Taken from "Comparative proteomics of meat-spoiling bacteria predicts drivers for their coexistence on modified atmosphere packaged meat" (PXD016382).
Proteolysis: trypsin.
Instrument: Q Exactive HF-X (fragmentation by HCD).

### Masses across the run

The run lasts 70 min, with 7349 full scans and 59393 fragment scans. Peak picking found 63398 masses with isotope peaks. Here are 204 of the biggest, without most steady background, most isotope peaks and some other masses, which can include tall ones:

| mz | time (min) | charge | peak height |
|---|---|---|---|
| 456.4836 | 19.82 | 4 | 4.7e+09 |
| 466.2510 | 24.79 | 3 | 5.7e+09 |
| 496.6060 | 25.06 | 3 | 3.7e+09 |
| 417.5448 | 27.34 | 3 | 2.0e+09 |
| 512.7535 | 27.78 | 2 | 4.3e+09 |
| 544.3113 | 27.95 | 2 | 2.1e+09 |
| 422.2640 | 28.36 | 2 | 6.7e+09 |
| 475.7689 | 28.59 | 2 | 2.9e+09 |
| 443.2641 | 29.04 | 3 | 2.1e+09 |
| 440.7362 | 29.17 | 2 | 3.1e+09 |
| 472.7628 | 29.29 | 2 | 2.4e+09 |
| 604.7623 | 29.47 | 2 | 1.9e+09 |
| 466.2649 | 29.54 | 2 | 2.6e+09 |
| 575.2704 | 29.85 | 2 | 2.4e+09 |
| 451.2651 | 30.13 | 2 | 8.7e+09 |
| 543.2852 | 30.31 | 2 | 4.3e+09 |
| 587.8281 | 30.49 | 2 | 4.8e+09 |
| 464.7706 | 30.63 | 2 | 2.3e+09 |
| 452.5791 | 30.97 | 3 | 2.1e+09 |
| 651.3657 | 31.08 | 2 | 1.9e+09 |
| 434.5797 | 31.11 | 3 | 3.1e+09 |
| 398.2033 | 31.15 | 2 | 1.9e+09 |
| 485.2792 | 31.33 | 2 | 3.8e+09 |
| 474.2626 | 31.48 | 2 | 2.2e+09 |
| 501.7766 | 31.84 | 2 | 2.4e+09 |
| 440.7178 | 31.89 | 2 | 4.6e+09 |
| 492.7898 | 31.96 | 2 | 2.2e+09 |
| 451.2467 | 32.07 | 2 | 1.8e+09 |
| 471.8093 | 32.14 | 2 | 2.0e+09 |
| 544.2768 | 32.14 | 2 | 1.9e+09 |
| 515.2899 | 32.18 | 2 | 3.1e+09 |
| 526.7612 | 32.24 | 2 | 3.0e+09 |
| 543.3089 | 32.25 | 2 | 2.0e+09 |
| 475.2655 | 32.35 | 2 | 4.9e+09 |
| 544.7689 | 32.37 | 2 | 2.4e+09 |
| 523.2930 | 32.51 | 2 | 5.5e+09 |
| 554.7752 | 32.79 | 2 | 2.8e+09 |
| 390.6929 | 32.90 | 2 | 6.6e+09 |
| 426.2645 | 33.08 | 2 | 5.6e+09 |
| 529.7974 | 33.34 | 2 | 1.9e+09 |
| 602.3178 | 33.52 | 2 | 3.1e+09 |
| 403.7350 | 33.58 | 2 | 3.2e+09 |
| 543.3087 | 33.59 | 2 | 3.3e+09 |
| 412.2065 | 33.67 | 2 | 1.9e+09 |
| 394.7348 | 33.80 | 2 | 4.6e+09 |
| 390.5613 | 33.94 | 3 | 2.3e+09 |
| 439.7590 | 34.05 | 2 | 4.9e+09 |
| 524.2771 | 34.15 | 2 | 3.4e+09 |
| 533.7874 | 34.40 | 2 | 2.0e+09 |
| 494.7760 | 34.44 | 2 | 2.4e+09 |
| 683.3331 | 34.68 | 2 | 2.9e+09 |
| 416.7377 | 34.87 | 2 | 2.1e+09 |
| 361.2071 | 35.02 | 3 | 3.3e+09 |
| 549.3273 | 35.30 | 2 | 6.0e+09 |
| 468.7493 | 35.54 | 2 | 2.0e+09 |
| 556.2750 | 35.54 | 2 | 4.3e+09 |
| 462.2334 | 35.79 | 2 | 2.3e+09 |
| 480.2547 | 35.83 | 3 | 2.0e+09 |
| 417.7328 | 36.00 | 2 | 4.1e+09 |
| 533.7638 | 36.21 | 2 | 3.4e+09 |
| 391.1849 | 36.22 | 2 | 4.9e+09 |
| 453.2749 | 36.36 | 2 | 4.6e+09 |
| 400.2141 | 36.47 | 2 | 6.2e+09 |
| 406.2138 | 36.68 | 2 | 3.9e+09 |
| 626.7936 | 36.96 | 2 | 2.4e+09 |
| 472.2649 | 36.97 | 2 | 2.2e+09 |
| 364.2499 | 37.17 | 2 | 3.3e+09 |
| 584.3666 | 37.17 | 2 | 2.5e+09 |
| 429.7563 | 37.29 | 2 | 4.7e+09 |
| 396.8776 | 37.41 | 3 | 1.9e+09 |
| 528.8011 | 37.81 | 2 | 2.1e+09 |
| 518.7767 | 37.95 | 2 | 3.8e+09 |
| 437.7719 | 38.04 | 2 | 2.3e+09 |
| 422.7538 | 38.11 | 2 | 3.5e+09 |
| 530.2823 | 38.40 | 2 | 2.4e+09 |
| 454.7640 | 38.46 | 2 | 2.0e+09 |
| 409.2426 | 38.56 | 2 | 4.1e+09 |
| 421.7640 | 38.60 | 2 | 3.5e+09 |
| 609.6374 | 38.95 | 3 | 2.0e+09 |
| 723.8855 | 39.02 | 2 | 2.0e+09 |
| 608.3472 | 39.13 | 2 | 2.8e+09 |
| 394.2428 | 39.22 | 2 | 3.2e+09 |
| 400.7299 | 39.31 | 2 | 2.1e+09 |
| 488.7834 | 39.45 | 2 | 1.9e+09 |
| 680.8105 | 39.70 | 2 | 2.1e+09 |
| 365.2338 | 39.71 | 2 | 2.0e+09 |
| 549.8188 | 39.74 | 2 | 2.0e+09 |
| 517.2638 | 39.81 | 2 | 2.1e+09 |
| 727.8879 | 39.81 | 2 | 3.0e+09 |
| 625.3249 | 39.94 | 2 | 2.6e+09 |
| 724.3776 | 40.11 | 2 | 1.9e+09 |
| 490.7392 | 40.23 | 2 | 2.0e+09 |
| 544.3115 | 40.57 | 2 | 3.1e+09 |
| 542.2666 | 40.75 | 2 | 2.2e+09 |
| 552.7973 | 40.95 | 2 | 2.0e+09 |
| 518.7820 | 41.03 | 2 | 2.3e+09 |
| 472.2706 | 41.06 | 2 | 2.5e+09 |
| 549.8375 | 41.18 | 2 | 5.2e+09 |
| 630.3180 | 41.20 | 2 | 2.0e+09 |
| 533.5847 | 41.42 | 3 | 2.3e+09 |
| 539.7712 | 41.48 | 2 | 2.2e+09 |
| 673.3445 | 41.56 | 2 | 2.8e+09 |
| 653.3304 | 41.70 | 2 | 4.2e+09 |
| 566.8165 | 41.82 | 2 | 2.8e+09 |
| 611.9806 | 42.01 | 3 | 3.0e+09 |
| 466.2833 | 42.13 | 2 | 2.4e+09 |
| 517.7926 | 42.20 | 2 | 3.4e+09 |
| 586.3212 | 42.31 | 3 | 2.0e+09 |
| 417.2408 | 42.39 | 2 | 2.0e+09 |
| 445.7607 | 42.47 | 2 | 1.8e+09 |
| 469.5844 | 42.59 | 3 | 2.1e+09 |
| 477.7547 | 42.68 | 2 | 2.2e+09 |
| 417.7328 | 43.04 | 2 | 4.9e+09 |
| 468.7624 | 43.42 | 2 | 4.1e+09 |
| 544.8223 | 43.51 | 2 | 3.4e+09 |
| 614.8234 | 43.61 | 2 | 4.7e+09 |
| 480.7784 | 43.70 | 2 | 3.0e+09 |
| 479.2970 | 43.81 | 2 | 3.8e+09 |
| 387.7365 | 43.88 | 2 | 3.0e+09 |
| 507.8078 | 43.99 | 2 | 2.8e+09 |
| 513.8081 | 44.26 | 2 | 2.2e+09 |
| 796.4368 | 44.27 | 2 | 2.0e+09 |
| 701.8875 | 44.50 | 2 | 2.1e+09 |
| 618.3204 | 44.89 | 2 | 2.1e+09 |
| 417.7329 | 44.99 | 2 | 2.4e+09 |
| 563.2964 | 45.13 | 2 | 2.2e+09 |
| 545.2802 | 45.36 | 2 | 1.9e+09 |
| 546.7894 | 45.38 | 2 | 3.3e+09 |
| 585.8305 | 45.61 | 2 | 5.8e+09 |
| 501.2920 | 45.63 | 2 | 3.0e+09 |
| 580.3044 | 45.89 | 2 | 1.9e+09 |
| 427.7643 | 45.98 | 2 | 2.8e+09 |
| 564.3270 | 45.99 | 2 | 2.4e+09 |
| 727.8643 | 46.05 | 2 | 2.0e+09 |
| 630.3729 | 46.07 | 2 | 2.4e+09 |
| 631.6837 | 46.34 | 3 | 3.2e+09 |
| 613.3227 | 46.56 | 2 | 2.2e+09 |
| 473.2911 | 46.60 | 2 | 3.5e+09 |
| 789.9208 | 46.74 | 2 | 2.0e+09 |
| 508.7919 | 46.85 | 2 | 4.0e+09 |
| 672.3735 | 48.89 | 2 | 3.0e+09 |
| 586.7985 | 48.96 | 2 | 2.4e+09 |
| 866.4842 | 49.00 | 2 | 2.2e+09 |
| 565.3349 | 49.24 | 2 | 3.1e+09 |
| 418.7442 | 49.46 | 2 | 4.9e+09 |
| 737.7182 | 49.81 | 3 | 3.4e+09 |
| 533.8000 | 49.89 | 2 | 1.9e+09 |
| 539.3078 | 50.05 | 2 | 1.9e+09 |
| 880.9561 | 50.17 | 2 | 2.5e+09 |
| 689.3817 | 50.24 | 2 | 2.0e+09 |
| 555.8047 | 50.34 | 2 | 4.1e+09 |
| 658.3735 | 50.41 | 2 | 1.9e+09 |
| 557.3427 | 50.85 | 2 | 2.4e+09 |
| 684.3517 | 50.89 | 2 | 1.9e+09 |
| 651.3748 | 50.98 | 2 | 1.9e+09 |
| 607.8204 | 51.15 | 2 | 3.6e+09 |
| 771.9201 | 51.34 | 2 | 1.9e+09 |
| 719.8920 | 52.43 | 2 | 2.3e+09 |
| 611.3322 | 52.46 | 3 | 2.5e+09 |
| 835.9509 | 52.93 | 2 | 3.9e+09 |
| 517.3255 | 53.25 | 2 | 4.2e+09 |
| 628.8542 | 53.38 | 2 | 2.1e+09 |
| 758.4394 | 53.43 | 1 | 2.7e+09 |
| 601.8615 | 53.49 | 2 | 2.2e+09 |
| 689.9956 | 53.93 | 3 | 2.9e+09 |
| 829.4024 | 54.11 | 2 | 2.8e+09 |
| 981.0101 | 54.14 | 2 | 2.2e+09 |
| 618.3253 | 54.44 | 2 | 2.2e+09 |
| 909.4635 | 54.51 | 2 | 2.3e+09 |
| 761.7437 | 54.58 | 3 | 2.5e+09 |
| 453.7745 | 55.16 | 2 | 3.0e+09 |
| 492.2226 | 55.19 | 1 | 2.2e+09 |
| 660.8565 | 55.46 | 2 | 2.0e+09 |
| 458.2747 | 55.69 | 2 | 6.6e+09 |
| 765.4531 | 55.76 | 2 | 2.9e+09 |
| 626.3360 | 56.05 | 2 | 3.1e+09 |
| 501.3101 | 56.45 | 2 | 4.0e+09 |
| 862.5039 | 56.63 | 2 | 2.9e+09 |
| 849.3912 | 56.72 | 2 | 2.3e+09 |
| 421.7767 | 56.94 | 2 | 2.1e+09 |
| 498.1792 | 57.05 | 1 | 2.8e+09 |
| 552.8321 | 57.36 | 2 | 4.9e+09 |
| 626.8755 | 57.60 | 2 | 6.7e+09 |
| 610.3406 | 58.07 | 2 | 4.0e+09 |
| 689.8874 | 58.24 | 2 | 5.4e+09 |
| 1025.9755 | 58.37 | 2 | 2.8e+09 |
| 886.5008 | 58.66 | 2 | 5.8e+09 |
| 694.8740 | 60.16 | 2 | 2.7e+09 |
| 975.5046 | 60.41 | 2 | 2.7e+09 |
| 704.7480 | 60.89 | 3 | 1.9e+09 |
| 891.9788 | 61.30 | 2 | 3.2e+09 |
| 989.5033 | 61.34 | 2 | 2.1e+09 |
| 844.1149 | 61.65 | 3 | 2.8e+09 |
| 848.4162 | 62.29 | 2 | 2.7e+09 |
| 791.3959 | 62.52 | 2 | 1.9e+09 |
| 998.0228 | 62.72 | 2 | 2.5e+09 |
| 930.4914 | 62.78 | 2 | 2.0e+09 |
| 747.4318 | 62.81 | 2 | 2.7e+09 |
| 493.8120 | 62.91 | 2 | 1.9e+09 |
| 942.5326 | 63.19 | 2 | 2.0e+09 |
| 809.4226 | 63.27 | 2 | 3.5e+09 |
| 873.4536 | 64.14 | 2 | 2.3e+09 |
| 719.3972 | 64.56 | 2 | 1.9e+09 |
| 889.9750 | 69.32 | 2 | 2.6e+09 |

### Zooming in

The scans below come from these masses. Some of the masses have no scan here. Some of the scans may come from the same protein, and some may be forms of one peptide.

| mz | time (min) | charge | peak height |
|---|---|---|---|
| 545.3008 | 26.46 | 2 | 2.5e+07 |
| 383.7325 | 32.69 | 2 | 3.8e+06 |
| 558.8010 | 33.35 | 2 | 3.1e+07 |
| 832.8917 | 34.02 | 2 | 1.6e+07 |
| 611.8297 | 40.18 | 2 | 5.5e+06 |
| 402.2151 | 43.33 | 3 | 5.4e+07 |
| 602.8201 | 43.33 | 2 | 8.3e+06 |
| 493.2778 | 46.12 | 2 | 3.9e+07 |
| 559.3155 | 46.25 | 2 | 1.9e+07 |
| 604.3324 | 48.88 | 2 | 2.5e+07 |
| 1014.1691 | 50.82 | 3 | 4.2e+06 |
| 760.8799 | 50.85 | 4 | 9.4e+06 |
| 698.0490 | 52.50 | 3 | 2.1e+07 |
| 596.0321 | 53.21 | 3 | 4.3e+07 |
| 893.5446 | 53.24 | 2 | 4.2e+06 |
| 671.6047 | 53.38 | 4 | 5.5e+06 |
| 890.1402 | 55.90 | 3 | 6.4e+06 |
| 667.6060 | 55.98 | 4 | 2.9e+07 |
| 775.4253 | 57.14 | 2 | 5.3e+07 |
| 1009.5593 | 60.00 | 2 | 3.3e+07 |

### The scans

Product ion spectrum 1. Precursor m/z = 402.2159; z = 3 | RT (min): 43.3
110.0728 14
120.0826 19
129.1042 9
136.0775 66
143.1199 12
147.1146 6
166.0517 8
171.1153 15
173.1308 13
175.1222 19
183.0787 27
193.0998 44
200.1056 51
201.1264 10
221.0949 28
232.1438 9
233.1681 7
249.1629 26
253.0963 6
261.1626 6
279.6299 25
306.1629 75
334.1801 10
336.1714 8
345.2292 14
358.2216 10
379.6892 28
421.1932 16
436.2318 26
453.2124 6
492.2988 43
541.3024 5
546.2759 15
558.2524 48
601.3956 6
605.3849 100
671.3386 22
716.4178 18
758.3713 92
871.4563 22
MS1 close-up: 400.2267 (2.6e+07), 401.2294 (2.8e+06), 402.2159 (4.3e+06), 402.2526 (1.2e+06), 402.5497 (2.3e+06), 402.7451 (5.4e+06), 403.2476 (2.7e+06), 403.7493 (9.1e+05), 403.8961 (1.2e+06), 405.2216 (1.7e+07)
Likeliest peptide: LGYISIHDMR
Match probability: 99%
Annotation: [(110.07, "H immonium"), (136.08, "Y immonium"), (143.12, "a2"), (171.12, "b2"), (173.13, "int IS-28"), (175.12, "y1"), (193.10, "int GY-28"), (201.13, "int IS"), (221.09, "int GY"), (253.10, "int HD"), (279.63, "y4^2+"), (306.16, "y2"), (334.18, "b3"), (336.17, "y5^2+"), (379.69, "y6^2+"), (421.19, "y3"), (436.23, "y7^2+"), (453.21, "int SIHD"), (546.28, "y9^2+"), (558.25, "y4"), (671.34, "y5"), (758.37, "y6"), (871.46, "y7")]

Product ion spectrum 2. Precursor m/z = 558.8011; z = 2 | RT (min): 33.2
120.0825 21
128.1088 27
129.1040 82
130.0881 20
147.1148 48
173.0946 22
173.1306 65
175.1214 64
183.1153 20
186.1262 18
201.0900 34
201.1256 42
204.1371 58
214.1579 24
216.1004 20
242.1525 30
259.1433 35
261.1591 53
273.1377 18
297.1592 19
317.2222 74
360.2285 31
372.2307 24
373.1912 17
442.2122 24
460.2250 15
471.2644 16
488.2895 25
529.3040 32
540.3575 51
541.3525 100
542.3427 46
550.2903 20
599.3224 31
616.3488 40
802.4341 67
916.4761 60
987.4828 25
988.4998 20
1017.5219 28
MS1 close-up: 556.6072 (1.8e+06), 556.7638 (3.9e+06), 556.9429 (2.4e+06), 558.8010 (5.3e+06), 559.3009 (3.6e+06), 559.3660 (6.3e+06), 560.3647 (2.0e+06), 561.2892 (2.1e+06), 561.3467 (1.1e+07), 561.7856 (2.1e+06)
Likeliest peptide: VTNWQQVGGK
Match probability: 99%
Annotation: [(129.10, "y1-18"), (130.09, "y1-17"), (147.11, "y1"), (173.13, "a2"), (183.12, "b2-18"), (186.13, "y2-18"), (201.13, "b2"), (204.14, "y2"), (216.10, "int TN"), (261.16, "y3"), (297.16, "b3-18"), (360.23, "y4"), (471.26, "y5-17"), (488.29, "y5"), (550.29, "prec-17^2+"), (599.32, "y6-17"), (616.35, "y6"), (802.43, "y7"), (916.48, "y8"), (1017.52, "y9")]

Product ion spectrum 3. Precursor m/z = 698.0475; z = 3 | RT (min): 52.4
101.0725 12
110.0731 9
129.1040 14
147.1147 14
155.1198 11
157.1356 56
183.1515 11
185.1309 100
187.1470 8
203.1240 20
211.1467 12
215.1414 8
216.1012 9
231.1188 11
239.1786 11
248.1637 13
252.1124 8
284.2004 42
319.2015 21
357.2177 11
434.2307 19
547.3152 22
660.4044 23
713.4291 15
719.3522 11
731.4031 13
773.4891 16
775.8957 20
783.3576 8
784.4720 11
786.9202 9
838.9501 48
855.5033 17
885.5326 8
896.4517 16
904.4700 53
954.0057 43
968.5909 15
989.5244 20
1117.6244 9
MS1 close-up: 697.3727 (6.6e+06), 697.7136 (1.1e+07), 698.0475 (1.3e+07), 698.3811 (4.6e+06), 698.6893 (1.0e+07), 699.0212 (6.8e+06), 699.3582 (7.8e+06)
Likeliest peptide: LAVMSQSEKDTQLLLDATK selected as M+1
Match probability: 99%
Annotation: [(101.07, "Q immonium"), (129.10, "y1-18"), (147.11, "y1"), (157.14, "a2"), (185.13, "b2"), (203.12, "int VM-28"), (216.10, "int SQ"), (231.12, "int VM"), (248.16, "y2"), (284.20, "b3"), (319.20, "y3"), (434.23, "y4"), (547.32, "y5"), (660.40, "y6"), (731.40, "y13^2+"), (773.49, "y7"), (786.92, "y14-17^2+"), (838.95, "y15^2+"), (904.47, "y16^2+"), (954.01, "y17^2+"), (989.52, "y18^2+"), (1117.62, "y10")]

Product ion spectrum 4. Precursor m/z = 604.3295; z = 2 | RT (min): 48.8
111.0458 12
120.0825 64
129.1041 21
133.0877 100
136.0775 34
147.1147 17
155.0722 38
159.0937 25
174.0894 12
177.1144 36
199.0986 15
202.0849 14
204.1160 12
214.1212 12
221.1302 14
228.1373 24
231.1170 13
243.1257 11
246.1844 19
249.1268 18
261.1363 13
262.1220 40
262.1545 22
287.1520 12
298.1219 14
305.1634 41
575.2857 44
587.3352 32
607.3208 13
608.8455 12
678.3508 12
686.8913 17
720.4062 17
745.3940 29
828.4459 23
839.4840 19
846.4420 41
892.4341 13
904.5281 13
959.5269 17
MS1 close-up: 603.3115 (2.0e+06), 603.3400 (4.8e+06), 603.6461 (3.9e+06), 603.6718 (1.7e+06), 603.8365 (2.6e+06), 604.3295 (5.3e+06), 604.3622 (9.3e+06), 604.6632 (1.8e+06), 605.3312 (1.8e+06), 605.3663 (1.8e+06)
Likeliest peptide: NSTAIILEMSK selected as M+1
Match probability: 80%
Annotation: [(129.10, "y1-18"), (147.11, "y1"), (174.09, "a2"), (202.08, "b2"), (607.32, "y5"), (720.41, "y6"), (904.53, "y8")]

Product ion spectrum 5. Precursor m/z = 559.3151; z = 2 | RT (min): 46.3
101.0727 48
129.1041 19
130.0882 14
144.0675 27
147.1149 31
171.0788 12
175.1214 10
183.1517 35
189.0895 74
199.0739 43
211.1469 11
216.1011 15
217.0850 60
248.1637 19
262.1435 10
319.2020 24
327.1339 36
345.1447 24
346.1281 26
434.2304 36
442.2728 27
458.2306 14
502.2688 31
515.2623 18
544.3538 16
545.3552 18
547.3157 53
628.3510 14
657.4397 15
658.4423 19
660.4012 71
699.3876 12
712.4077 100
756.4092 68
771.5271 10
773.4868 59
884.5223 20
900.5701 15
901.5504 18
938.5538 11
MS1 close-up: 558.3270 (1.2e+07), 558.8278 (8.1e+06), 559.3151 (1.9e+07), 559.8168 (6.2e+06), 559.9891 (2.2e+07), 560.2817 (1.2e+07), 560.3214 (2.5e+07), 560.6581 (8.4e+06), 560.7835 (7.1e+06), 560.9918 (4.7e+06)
Likeliest peptide: DTQLLLDATK
Match probability: 99%
Annotation: [(101.07, "Q immonium"), (129.10, "y1-18"), (130.09, "y1-17"), (147.11, "y1"), (189.09, "a2"), (199.07, "b2-18"), (217.09, "b2"), (248.16, "y2"), (319.20, "y3"), (327.13, "b3-18"), (345.14, "b3"), (434.23, "y4"), (442.27, "y8-18^2+"), (458.23, "b4"), (547.32, "y5"), (660.40, "y6"), (773.49, "y7"), (884.52, "y8-17"), (901.55, "y8")]
Probably mixed in: RTGAEIAGPIPLPTER [z=3] - y1 175.12, y4 502.27, b5 515.26, b6 628.35, b7 699.39, y6 712.41, b8 756.41

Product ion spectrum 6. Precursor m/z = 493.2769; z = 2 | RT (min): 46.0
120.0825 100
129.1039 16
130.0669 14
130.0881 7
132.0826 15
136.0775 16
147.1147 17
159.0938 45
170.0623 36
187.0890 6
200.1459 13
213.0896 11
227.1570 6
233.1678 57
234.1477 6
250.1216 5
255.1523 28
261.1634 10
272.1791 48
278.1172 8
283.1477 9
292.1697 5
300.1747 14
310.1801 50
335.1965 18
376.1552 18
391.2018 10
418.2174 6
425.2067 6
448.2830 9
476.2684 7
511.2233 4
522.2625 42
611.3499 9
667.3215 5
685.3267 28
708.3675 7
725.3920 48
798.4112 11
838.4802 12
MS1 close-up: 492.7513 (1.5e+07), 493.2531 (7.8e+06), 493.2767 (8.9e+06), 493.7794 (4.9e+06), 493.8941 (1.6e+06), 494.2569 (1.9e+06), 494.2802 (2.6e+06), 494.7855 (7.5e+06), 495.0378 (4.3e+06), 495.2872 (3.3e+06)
Likeliest peptide: FLNYLTSK
Match probability: 99%
Annotation: [(120.08, "F immonium"), (129.10, "y1-18"), (130.09, "y1-17"), (136.08, "Y immonium"), (147.11, "y1"), (233.17, "a2"), (234.15, "y2"), (250.12, "int NY-28"), (261.16, "b2"), (278.12, "int NY"), (335.20, "y3"), (391.20, "int LNY"), (448.28, "y4"), (611.35, "y5"), (708.37, "y6-17"), (725.39, "y6"), (838.48, "y7")]
Probably mixed in: WLYPDYK [z=2] - b2 300.17, y2 310.18, y3 425.21, y4 522.26, y5 685.33, y6 798.41

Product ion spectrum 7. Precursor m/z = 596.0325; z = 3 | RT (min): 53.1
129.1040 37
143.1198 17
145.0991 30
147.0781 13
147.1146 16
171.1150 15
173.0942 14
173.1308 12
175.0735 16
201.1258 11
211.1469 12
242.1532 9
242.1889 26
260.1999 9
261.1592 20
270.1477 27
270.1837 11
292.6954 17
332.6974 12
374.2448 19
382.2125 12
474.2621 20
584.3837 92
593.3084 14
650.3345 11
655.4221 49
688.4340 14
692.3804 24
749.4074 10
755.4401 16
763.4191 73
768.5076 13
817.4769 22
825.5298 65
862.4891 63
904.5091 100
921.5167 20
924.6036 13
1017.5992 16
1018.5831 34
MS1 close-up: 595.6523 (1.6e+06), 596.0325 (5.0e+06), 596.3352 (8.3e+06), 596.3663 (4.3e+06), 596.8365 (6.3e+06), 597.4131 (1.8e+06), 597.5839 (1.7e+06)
Likeliest peptide: LVDHQVAVVGIAPLLNK
Match probability: 99%
Annotation: [(129.10, "y1-18"), (143.12, "int VA-28"), (147.11, "y1"), (171.12, "int VA"), (211.15, "int PL"), (242.15, "int GIA"), (261.16, "y2"), (270.18, "int VAV"), (292.70, "y5^2+"), (374.24, "y3"), (382.21, "b7^2+"), (584.38, "y5"), (593.31, "b5"), (655.42, "y6"), (692.38, "b6"), (763.42, "b7"), (768.51, "y7"), (825.53, "y8"), (862.49, "b8"), (924.60, "y9"), (1018.58, "b10")]

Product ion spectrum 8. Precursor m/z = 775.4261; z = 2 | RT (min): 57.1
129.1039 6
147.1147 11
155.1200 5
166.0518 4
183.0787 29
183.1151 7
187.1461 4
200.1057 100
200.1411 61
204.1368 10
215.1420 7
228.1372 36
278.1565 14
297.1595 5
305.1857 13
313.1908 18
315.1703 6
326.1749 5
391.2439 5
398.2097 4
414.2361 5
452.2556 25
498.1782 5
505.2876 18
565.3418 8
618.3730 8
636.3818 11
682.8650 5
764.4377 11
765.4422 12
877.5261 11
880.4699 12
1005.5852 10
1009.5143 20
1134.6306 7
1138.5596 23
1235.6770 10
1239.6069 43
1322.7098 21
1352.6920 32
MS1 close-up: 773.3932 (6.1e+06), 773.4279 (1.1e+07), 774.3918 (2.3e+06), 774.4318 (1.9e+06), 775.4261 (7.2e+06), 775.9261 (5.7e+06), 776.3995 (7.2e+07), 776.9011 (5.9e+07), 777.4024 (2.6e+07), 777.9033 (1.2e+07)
Likeliest peptide: NLSTEQLQAIFTGK
Match probability: 99%
Annotation: [(129.10, "y1-18"), (147.11, "y1"), (200.14, "a2"), (204.14, "y2"), (228.14, "b2"), (297.16, "b3-18"), (305.19, "y3"), (315.17, "b3"), (398.21, "b4-18"), (452.26, "y4"), (565.34, "y5"), (618.37, "y6-18"), (636.38, "y6"), (764.44, "y7"), (877.53, "y8"), (1005.59, "y9"), (1134.63, "y10"), (1235.68, "y11"), (1322.71, "y12")]
Probably mixed in: AQLTEEDFINIMK [z=2] - b2 200.11, y2 278.16, b3 313.19, y3 391.24, y4 505.29, y6 765.44, y7 880.47, y8 1009.51, y9 1138.56, y10 1239.61, y11 1352.69

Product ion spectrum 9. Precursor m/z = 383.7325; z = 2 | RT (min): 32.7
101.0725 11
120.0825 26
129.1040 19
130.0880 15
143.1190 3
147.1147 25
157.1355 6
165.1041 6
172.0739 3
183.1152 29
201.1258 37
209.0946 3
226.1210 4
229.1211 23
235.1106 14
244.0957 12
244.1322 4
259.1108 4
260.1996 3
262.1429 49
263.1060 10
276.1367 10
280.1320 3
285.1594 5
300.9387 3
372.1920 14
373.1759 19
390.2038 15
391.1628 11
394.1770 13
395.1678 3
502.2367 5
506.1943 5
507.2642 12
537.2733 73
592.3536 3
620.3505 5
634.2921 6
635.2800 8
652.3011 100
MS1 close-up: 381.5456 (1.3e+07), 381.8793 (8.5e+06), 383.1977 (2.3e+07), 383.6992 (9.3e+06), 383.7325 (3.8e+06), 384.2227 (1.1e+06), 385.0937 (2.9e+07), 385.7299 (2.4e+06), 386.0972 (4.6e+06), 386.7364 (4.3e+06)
Likeliest peptide: QPAD(-h2o)IIK
Match probability: 80%
Annotation: [(101.07, "a1"), (129.10, "y1-18"), (130.09, "y1-17"), (147.11, "y1"), (209.09, "b2-17"), (226.12, "b2"), (260.20, "y2"), (280.13, "b3-17"), (394.18, "b4"), (507.26, "b5"), (592.35, "a6"), (620.35, "b6")]

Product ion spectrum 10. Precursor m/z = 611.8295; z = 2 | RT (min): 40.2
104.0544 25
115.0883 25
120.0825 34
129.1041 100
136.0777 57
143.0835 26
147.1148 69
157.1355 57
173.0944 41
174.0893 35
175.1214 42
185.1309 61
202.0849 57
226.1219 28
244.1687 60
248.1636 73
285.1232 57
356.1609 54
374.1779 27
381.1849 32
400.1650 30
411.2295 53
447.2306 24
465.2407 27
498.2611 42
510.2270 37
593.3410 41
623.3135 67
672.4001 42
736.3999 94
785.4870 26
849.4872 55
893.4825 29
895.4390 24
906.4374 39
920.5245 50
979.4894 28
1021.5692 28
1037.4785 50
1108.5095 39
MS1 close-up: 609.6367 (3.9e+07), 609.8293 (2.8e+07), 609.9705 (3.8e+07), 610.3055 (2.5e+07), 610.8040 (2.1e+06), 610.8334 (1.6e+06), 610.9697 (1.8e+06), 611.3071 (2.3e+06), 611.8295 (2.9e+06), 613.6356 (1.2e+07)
Likeliest peptide: NSTAIILEM(ox)SK
Match probability: 99%
Annotation: [(104.05, "M immonium"), (129.10, "y1-18"), (147.11, "y1"), (174.09, "a2"), (202.08, "b2"), (285.12, "b3-18"), (356.16, "b4-18"), (381.18, "y3"), (510.23, "y4"), (623.31, "y5"), (672.40, "y6-64"), (736.40, "y6"), (785.49, "y7-64"), (849.49, "y7"), (920.52, "y8"), (1021.57, "y9")]

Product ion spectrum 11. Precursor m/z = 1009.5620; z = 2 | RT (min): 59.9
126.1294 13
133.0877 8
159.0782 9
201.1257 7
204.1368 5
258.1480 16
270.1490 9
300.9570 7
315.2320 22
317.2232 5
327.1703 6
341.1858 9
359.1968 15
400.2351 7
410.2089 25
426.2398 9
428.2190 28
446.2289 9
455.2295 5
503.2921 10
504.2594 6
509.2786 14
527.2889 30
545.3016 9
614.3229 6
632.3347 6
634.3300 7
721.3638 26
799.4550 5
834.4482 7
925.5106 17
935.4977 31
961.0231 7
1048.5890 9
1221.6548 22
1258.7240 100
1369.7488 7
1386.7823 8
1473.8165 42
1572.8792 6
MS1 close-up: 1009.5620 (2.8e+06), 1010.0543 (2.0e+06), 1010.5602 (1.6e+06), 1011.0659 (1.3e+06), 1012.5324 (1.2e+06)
Likeliest peptide: SAVTSVSQPLITISMGELGK
Match probability: 99%
Annotation: [(159.08, "b2"), (201.13, "int VT"), (204.14, "y2"), (258.15, "b3"), (317.22, "y3"), (341.19, "b4-18"), (359.20, "b4"), (426.24, "int SQPL"), (428.22, "b5-18"), (446.23, "b5"), (503.29, "y5"), (527.29, "b6-18"), (545.30, "b6"), (614.32, "b7-18"), (632.33, "b7"), (634.33, "y6"), (721.36, "y7"), (834.45, "y8"), (935.50, "y9"), (1048.59, "y10"), (1258.72, "y12"), (1369.75, "y13-17"), (1386.78, "y13"), (1473.82, "y14"), (1572.88, "y15")]

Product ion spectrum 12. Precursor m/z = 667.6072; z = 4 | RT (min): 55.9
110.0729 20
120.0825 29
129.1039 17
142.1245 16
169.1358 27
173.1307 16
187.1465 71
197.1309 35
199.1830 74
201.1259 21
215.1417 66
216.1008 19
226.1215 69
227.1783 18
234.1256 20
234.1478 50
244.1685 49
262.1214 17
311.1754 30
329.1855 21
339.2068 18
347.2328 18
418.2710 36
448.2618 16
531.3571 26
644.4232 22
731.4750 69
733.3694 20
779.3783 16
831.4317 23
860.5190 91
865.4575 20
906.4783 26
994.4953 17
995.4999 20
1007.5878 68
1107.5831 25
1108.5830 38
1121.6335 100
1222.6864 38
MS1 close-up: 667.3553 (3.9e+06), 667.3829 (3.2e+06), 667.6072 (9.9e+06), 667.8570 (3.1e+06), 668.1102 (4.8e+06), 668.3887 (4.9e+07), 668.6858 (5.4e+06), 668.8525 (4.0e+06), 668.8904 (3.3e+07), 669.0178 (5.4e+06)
Likeliest peptide: IIDAAHEVGVPVILSYHDFNMTPK selected as M+1
Match probability: 90%
Annotation: [(110.07, "H immonium"), (120.08, "F immonium"), (129.10, "y1-18"), (199.18, "a2"), (227.18, "b2"), (244.17, "y2"), (311.18, "b6^2+"), (733.37, "y12^2+"), (831.43, "y14^2+"), (906.48, "b9")]

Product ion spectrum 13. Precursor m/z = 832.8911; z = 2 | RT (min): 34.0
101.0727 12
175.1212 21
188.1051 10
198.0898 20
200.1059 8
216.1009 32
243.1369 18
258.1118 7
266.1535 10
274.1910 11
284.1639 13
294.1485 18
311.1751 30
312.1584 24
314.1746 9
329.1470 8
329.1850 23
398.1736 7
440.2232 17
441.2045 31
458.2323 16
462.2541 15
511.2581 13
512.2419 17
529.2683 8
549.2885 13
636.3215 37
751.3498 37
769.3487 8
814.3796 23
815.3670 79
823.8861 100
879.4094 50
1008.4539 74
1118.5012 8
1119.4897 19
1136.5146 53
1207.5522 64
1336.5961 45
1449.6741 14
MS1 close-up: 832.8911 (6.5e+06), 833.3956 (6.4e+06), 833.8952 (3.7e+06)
Likeliest peptide: QSIEAQEQDSSGMVR
Match probability: 99%
Annotation: [(101.07, "a1"), (175.12, "y1"), (188.11, "a2"), (198.09, "b2-18"), (200.11, "int AQ"), (216.10, "b2"), (243.14, "int IE"), (258.11, "int QE"), (274.19, "y2"), (311.18, "b3-18"), (312.16, "b3-17"), (314.17, "int IEA"), (329.15, "int EAQ"), (329.19, "b3"), (440.22, "b4-18"), (441.20, "b4-17"), (458.23, "b4"), (462.25, "y4"), (511.26, "b5-18"), (512.24, "b5-17"), (529.27, "b5"), (549.29, "y5"), (636.32, "y6"), (751.35, "y7"), (769.35, "b7-17"), (823.89, "prec-18^2+"), (879.41, "y8"), (1008.45, "y9"), (1118.50, "y10-18"), (1119.49, "y10-17"), (1136.51, "y10"), (1207.55, "y11"), (1336.60, "y12"), (1449.67, "y13")]

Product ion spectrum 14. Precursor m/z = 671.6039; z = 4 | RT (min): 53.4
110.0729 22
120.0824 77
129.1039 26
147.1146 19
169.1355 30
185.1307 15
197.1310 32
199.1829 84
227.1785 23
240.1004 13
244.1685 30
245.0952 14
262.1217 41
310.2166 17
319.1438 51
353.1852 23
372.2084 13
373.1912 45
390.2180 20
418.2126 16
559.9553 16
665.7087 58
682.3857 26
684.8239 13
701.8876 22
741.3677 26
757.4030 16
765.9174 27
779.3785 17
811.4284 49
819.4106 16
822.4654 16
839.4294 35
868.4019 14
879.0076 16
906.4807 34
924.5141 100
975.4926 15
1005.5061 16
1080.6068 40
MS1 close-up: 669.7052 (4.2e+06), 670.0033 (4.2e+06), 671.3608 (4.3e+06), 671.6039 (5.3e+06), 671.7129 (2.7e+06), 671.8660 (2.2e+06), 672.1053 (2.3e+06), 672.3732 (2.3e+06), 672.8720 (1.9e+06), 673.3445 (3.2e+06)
Likeliest peptide: IIDAAHEVGVPVILSYHDFNM(ox)TPK selected as M+1
Match probability: 90%
Annotation: [(110.07, "H immonium"), (120.08, "F immonium"), (129.10, "y1-18"), (147.11, "y1"), (199.18, "a2"), (227.18, "b2"), (244.17, "y2"), (310.22, "int PVI"), (559.96, "y14^3+"), (684.82, "y11^2+"), (741.37, "y12^2+"), (819.41, "y22^3+"), (839.43, "y14^2+"), (868.40, "y7"), (906.48, "b9")]

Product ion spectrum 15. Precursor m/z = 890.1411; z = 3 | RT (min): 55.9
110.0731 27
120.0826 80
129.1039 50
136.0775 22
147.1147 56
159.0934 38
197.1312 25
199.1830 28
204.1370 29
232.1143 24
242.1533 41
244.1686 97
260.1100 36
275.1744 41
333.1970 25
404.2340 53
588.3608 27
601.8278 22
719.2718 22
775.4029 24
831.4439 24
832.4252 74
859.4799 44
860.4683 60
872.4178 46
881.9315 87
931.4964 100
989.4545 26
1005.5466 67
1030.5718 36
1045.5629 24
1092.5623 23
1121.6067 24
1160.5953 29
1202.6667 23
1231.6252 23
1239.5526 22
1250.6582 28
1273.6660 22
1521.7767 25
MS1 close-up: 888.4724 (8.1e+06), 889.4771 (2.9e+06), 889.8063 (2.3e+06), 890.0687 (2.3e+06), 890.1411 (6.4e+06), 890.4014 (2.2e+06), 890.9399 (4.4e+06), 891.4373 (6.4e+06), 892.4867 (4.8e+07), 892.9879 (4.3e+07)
Likeliest peptide: IIDAAHEVGVPVILSYHDFNMTPK selected as M+2
Match probability: 60%
Annotation: [(110.07, "H immonium"), (120.08, "F immonium"), (129.10, "y1-18"), (136.08, "Y immonium"), (147.11, "y1"), (199.18, "a2"), (244.17, "y2"), (831.44, "b8-18"), (989.45, "y8"), (1005.55, "b10"), (1239.55, "y10")]

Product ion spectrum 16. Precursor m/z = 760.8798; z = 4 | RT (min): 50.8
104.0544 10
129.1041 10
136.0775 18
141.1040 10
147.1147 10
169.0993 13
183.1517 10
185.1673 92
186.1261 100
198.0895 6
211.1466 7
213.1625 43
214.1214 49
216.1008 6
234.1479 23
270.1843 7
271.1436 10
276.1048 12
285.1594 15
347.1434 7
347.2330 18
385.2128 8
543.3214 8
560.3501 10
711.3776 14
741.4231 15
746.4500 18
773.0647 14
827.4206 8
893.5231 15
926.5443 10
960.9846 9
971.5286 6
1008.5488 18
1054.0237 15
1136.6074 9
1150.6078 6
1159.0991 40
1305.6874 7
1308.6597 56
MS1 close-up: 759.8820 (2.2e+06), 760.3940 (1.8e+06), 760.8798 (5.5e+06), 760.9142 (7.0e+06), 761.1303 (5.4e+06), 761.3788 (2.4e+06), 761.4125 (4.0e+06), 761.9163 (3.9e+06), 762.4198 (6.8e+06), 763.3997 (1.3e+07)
Likeliest peptide: NVASGMYPIWSYEHVYTN(deam)GKPTPEVAK selected as M+1
Match probability: 90%
Annotation: [(104.05, "M immonium"), (129.10, "y1-18"), (136.08, "Y immonium"), (147.11, "y1"), (183.15, "int PI-28"), (186.13, "a2"), (198.09, "int ASG-18"), (211.15, "int PI"), (214.12, "b2"), (216.10, "int ASG"), (276.10, "int SGM"), (285.16, "b3"), (347.14, "int ASGM"), (543.32, "y5"), (741.42, "y7"), (773.06, "y20^3+"), (827.42, "y21^3+"), (926.54, "y9"), (960.98, "y17^2+"), (1054.02, "y18^2+"), (1159.10, "y20^2+"), (1305.69, "y12")]

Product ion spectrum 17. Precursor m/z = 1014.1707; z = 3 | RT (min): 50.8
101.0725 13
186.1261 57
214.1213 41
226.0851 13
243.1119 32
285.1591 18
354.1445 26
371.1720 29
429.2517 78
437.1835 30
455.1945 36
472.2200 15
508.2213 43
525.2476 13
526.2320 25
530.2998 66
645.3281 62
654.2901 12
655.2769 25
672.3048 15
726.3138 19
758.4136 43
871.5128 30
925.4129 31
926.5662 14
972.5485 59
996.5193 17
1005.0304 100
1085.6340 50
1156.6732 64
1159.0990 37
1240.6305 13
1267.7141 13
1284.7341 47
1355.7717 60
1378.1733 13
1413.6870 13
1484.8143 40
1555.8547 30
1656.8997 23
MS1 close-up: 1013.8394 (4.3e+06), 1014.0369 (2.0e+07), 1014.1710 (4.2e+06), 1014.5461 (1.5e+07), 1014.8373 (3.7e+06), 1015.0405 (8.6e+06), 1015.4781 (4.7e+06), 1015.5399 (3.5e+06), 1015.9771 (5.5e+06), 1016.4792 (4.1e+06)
Likeliest peptide: unidentified

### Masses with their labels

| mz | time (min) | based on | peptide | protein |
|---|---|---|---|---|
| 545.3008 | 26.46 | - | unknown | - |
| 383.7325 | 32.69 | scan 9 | QPAD(-h2o)IIK (uncertain) | 3-dehydroquinate dehydratase (A0ABM9V0M5), if the peptide is right |
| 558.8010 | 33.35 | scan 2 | VTNWQQVGGK | Phosphate-binding protein (A0A9Q3T099) |
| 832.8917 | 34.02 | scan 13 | QSIEAQEQDSSGMVR | Phosphate-binding protein (A0A9Q3T099) |
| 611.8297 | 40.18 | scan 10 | NSTAIILEM(ox)SK | 3-dehydroquinate dehydratase (A0ABM9V0M5) |
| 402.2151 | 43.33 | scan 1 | LGYISIHDMR | Phosphate-binding protein (A0A9Q3T099) |
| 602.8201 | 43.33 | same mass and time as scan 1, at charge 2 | LGYISIHDMR | Phosphate-binding protein (A0A9Q3T099) |
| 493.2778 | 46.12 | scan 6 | FLNYLTSK | Phosphate-binding protein (A0A9Q3T099) |
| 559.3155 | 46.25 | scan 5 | DTQLLLDATK | 3-dehydroquinate dehydratase (A0ABM9V0M5) |
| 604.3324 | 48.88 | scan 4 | NSTAIILEMSK selected as M+1 (uncertain) | 3-dehydroquinate dehydratase (A0ABM9V0M5), if the peptide is right |
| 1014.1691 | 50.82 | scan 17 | unknown | - |
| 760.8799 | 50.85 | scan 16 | NVASGMYPIWSYEHVYTN(deam)GKPTPEVAK selected as M+1 | Phosphate-binding protein (A0A9Q3T099) |
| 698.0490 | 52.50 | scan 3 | LAVMSQSEKDTQLLLDATK selected as M+1 | 3-dehydroquinate dehydratase (A0ABM9V0M5) |
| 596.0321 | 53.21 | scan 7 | LVDHQVAVVGIAPLLNK | Phosphate-binding protein (A0A9Q3T099) |
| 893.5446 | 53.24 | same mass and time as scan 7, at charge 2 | LVDHQVAVVGIAPLLNK | Phosphate-binding protein (A0A9Q3T099) |
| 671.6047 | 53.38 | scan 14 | IIDAAHEVGVPVILSYHDFNM(ox)TPK selected as M+1 | 3-dehydroquinate dehydratase (A0ABM9V0M5) |
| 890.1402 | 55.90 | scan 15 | IIDAAHEVGVPVILSYHDFNMTPK selected as M+2 (uncertain) | 3-dehydroquinate dehydratase (A0ABM9V0M5), if the peptide is right |
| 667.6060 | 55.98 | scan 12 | IIDAAHEVGVPVILSYHDFNMTPK selected as M+1 | 3-dehydroquinate dehydratase (A0ABM9V0M5) |
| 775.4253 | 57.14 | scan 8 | NLSTEQLQAIFTGK | Phosphate-binding protein (A0A9Q3T099) |
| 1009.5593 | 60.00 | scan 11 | SAVTSVSQPLITISMGELGK | 3-dehydroquinate dehydratase (A0ABM9V0M5) |

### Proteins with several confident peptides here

- Scans 1, 2, 6, 7, 8, 13 and 16: 7 peptides of Phosphate-binding protein (KIJ12_09015, A0A9Q3T099). These scans cover residues 105-121, 127-150, 178-192, 228-262 and 272-281 of its 300 residues.
- Scans 3, 5, 10, 11, 12 and 14: 5 peptides of 3-dehydroquinate dehydratase (C122C_0605, A0ABM9V0M5). These scans cover residues 176-210 and 218-256 of its 296 residues. Scans 4, 9 and 15 may belong here too.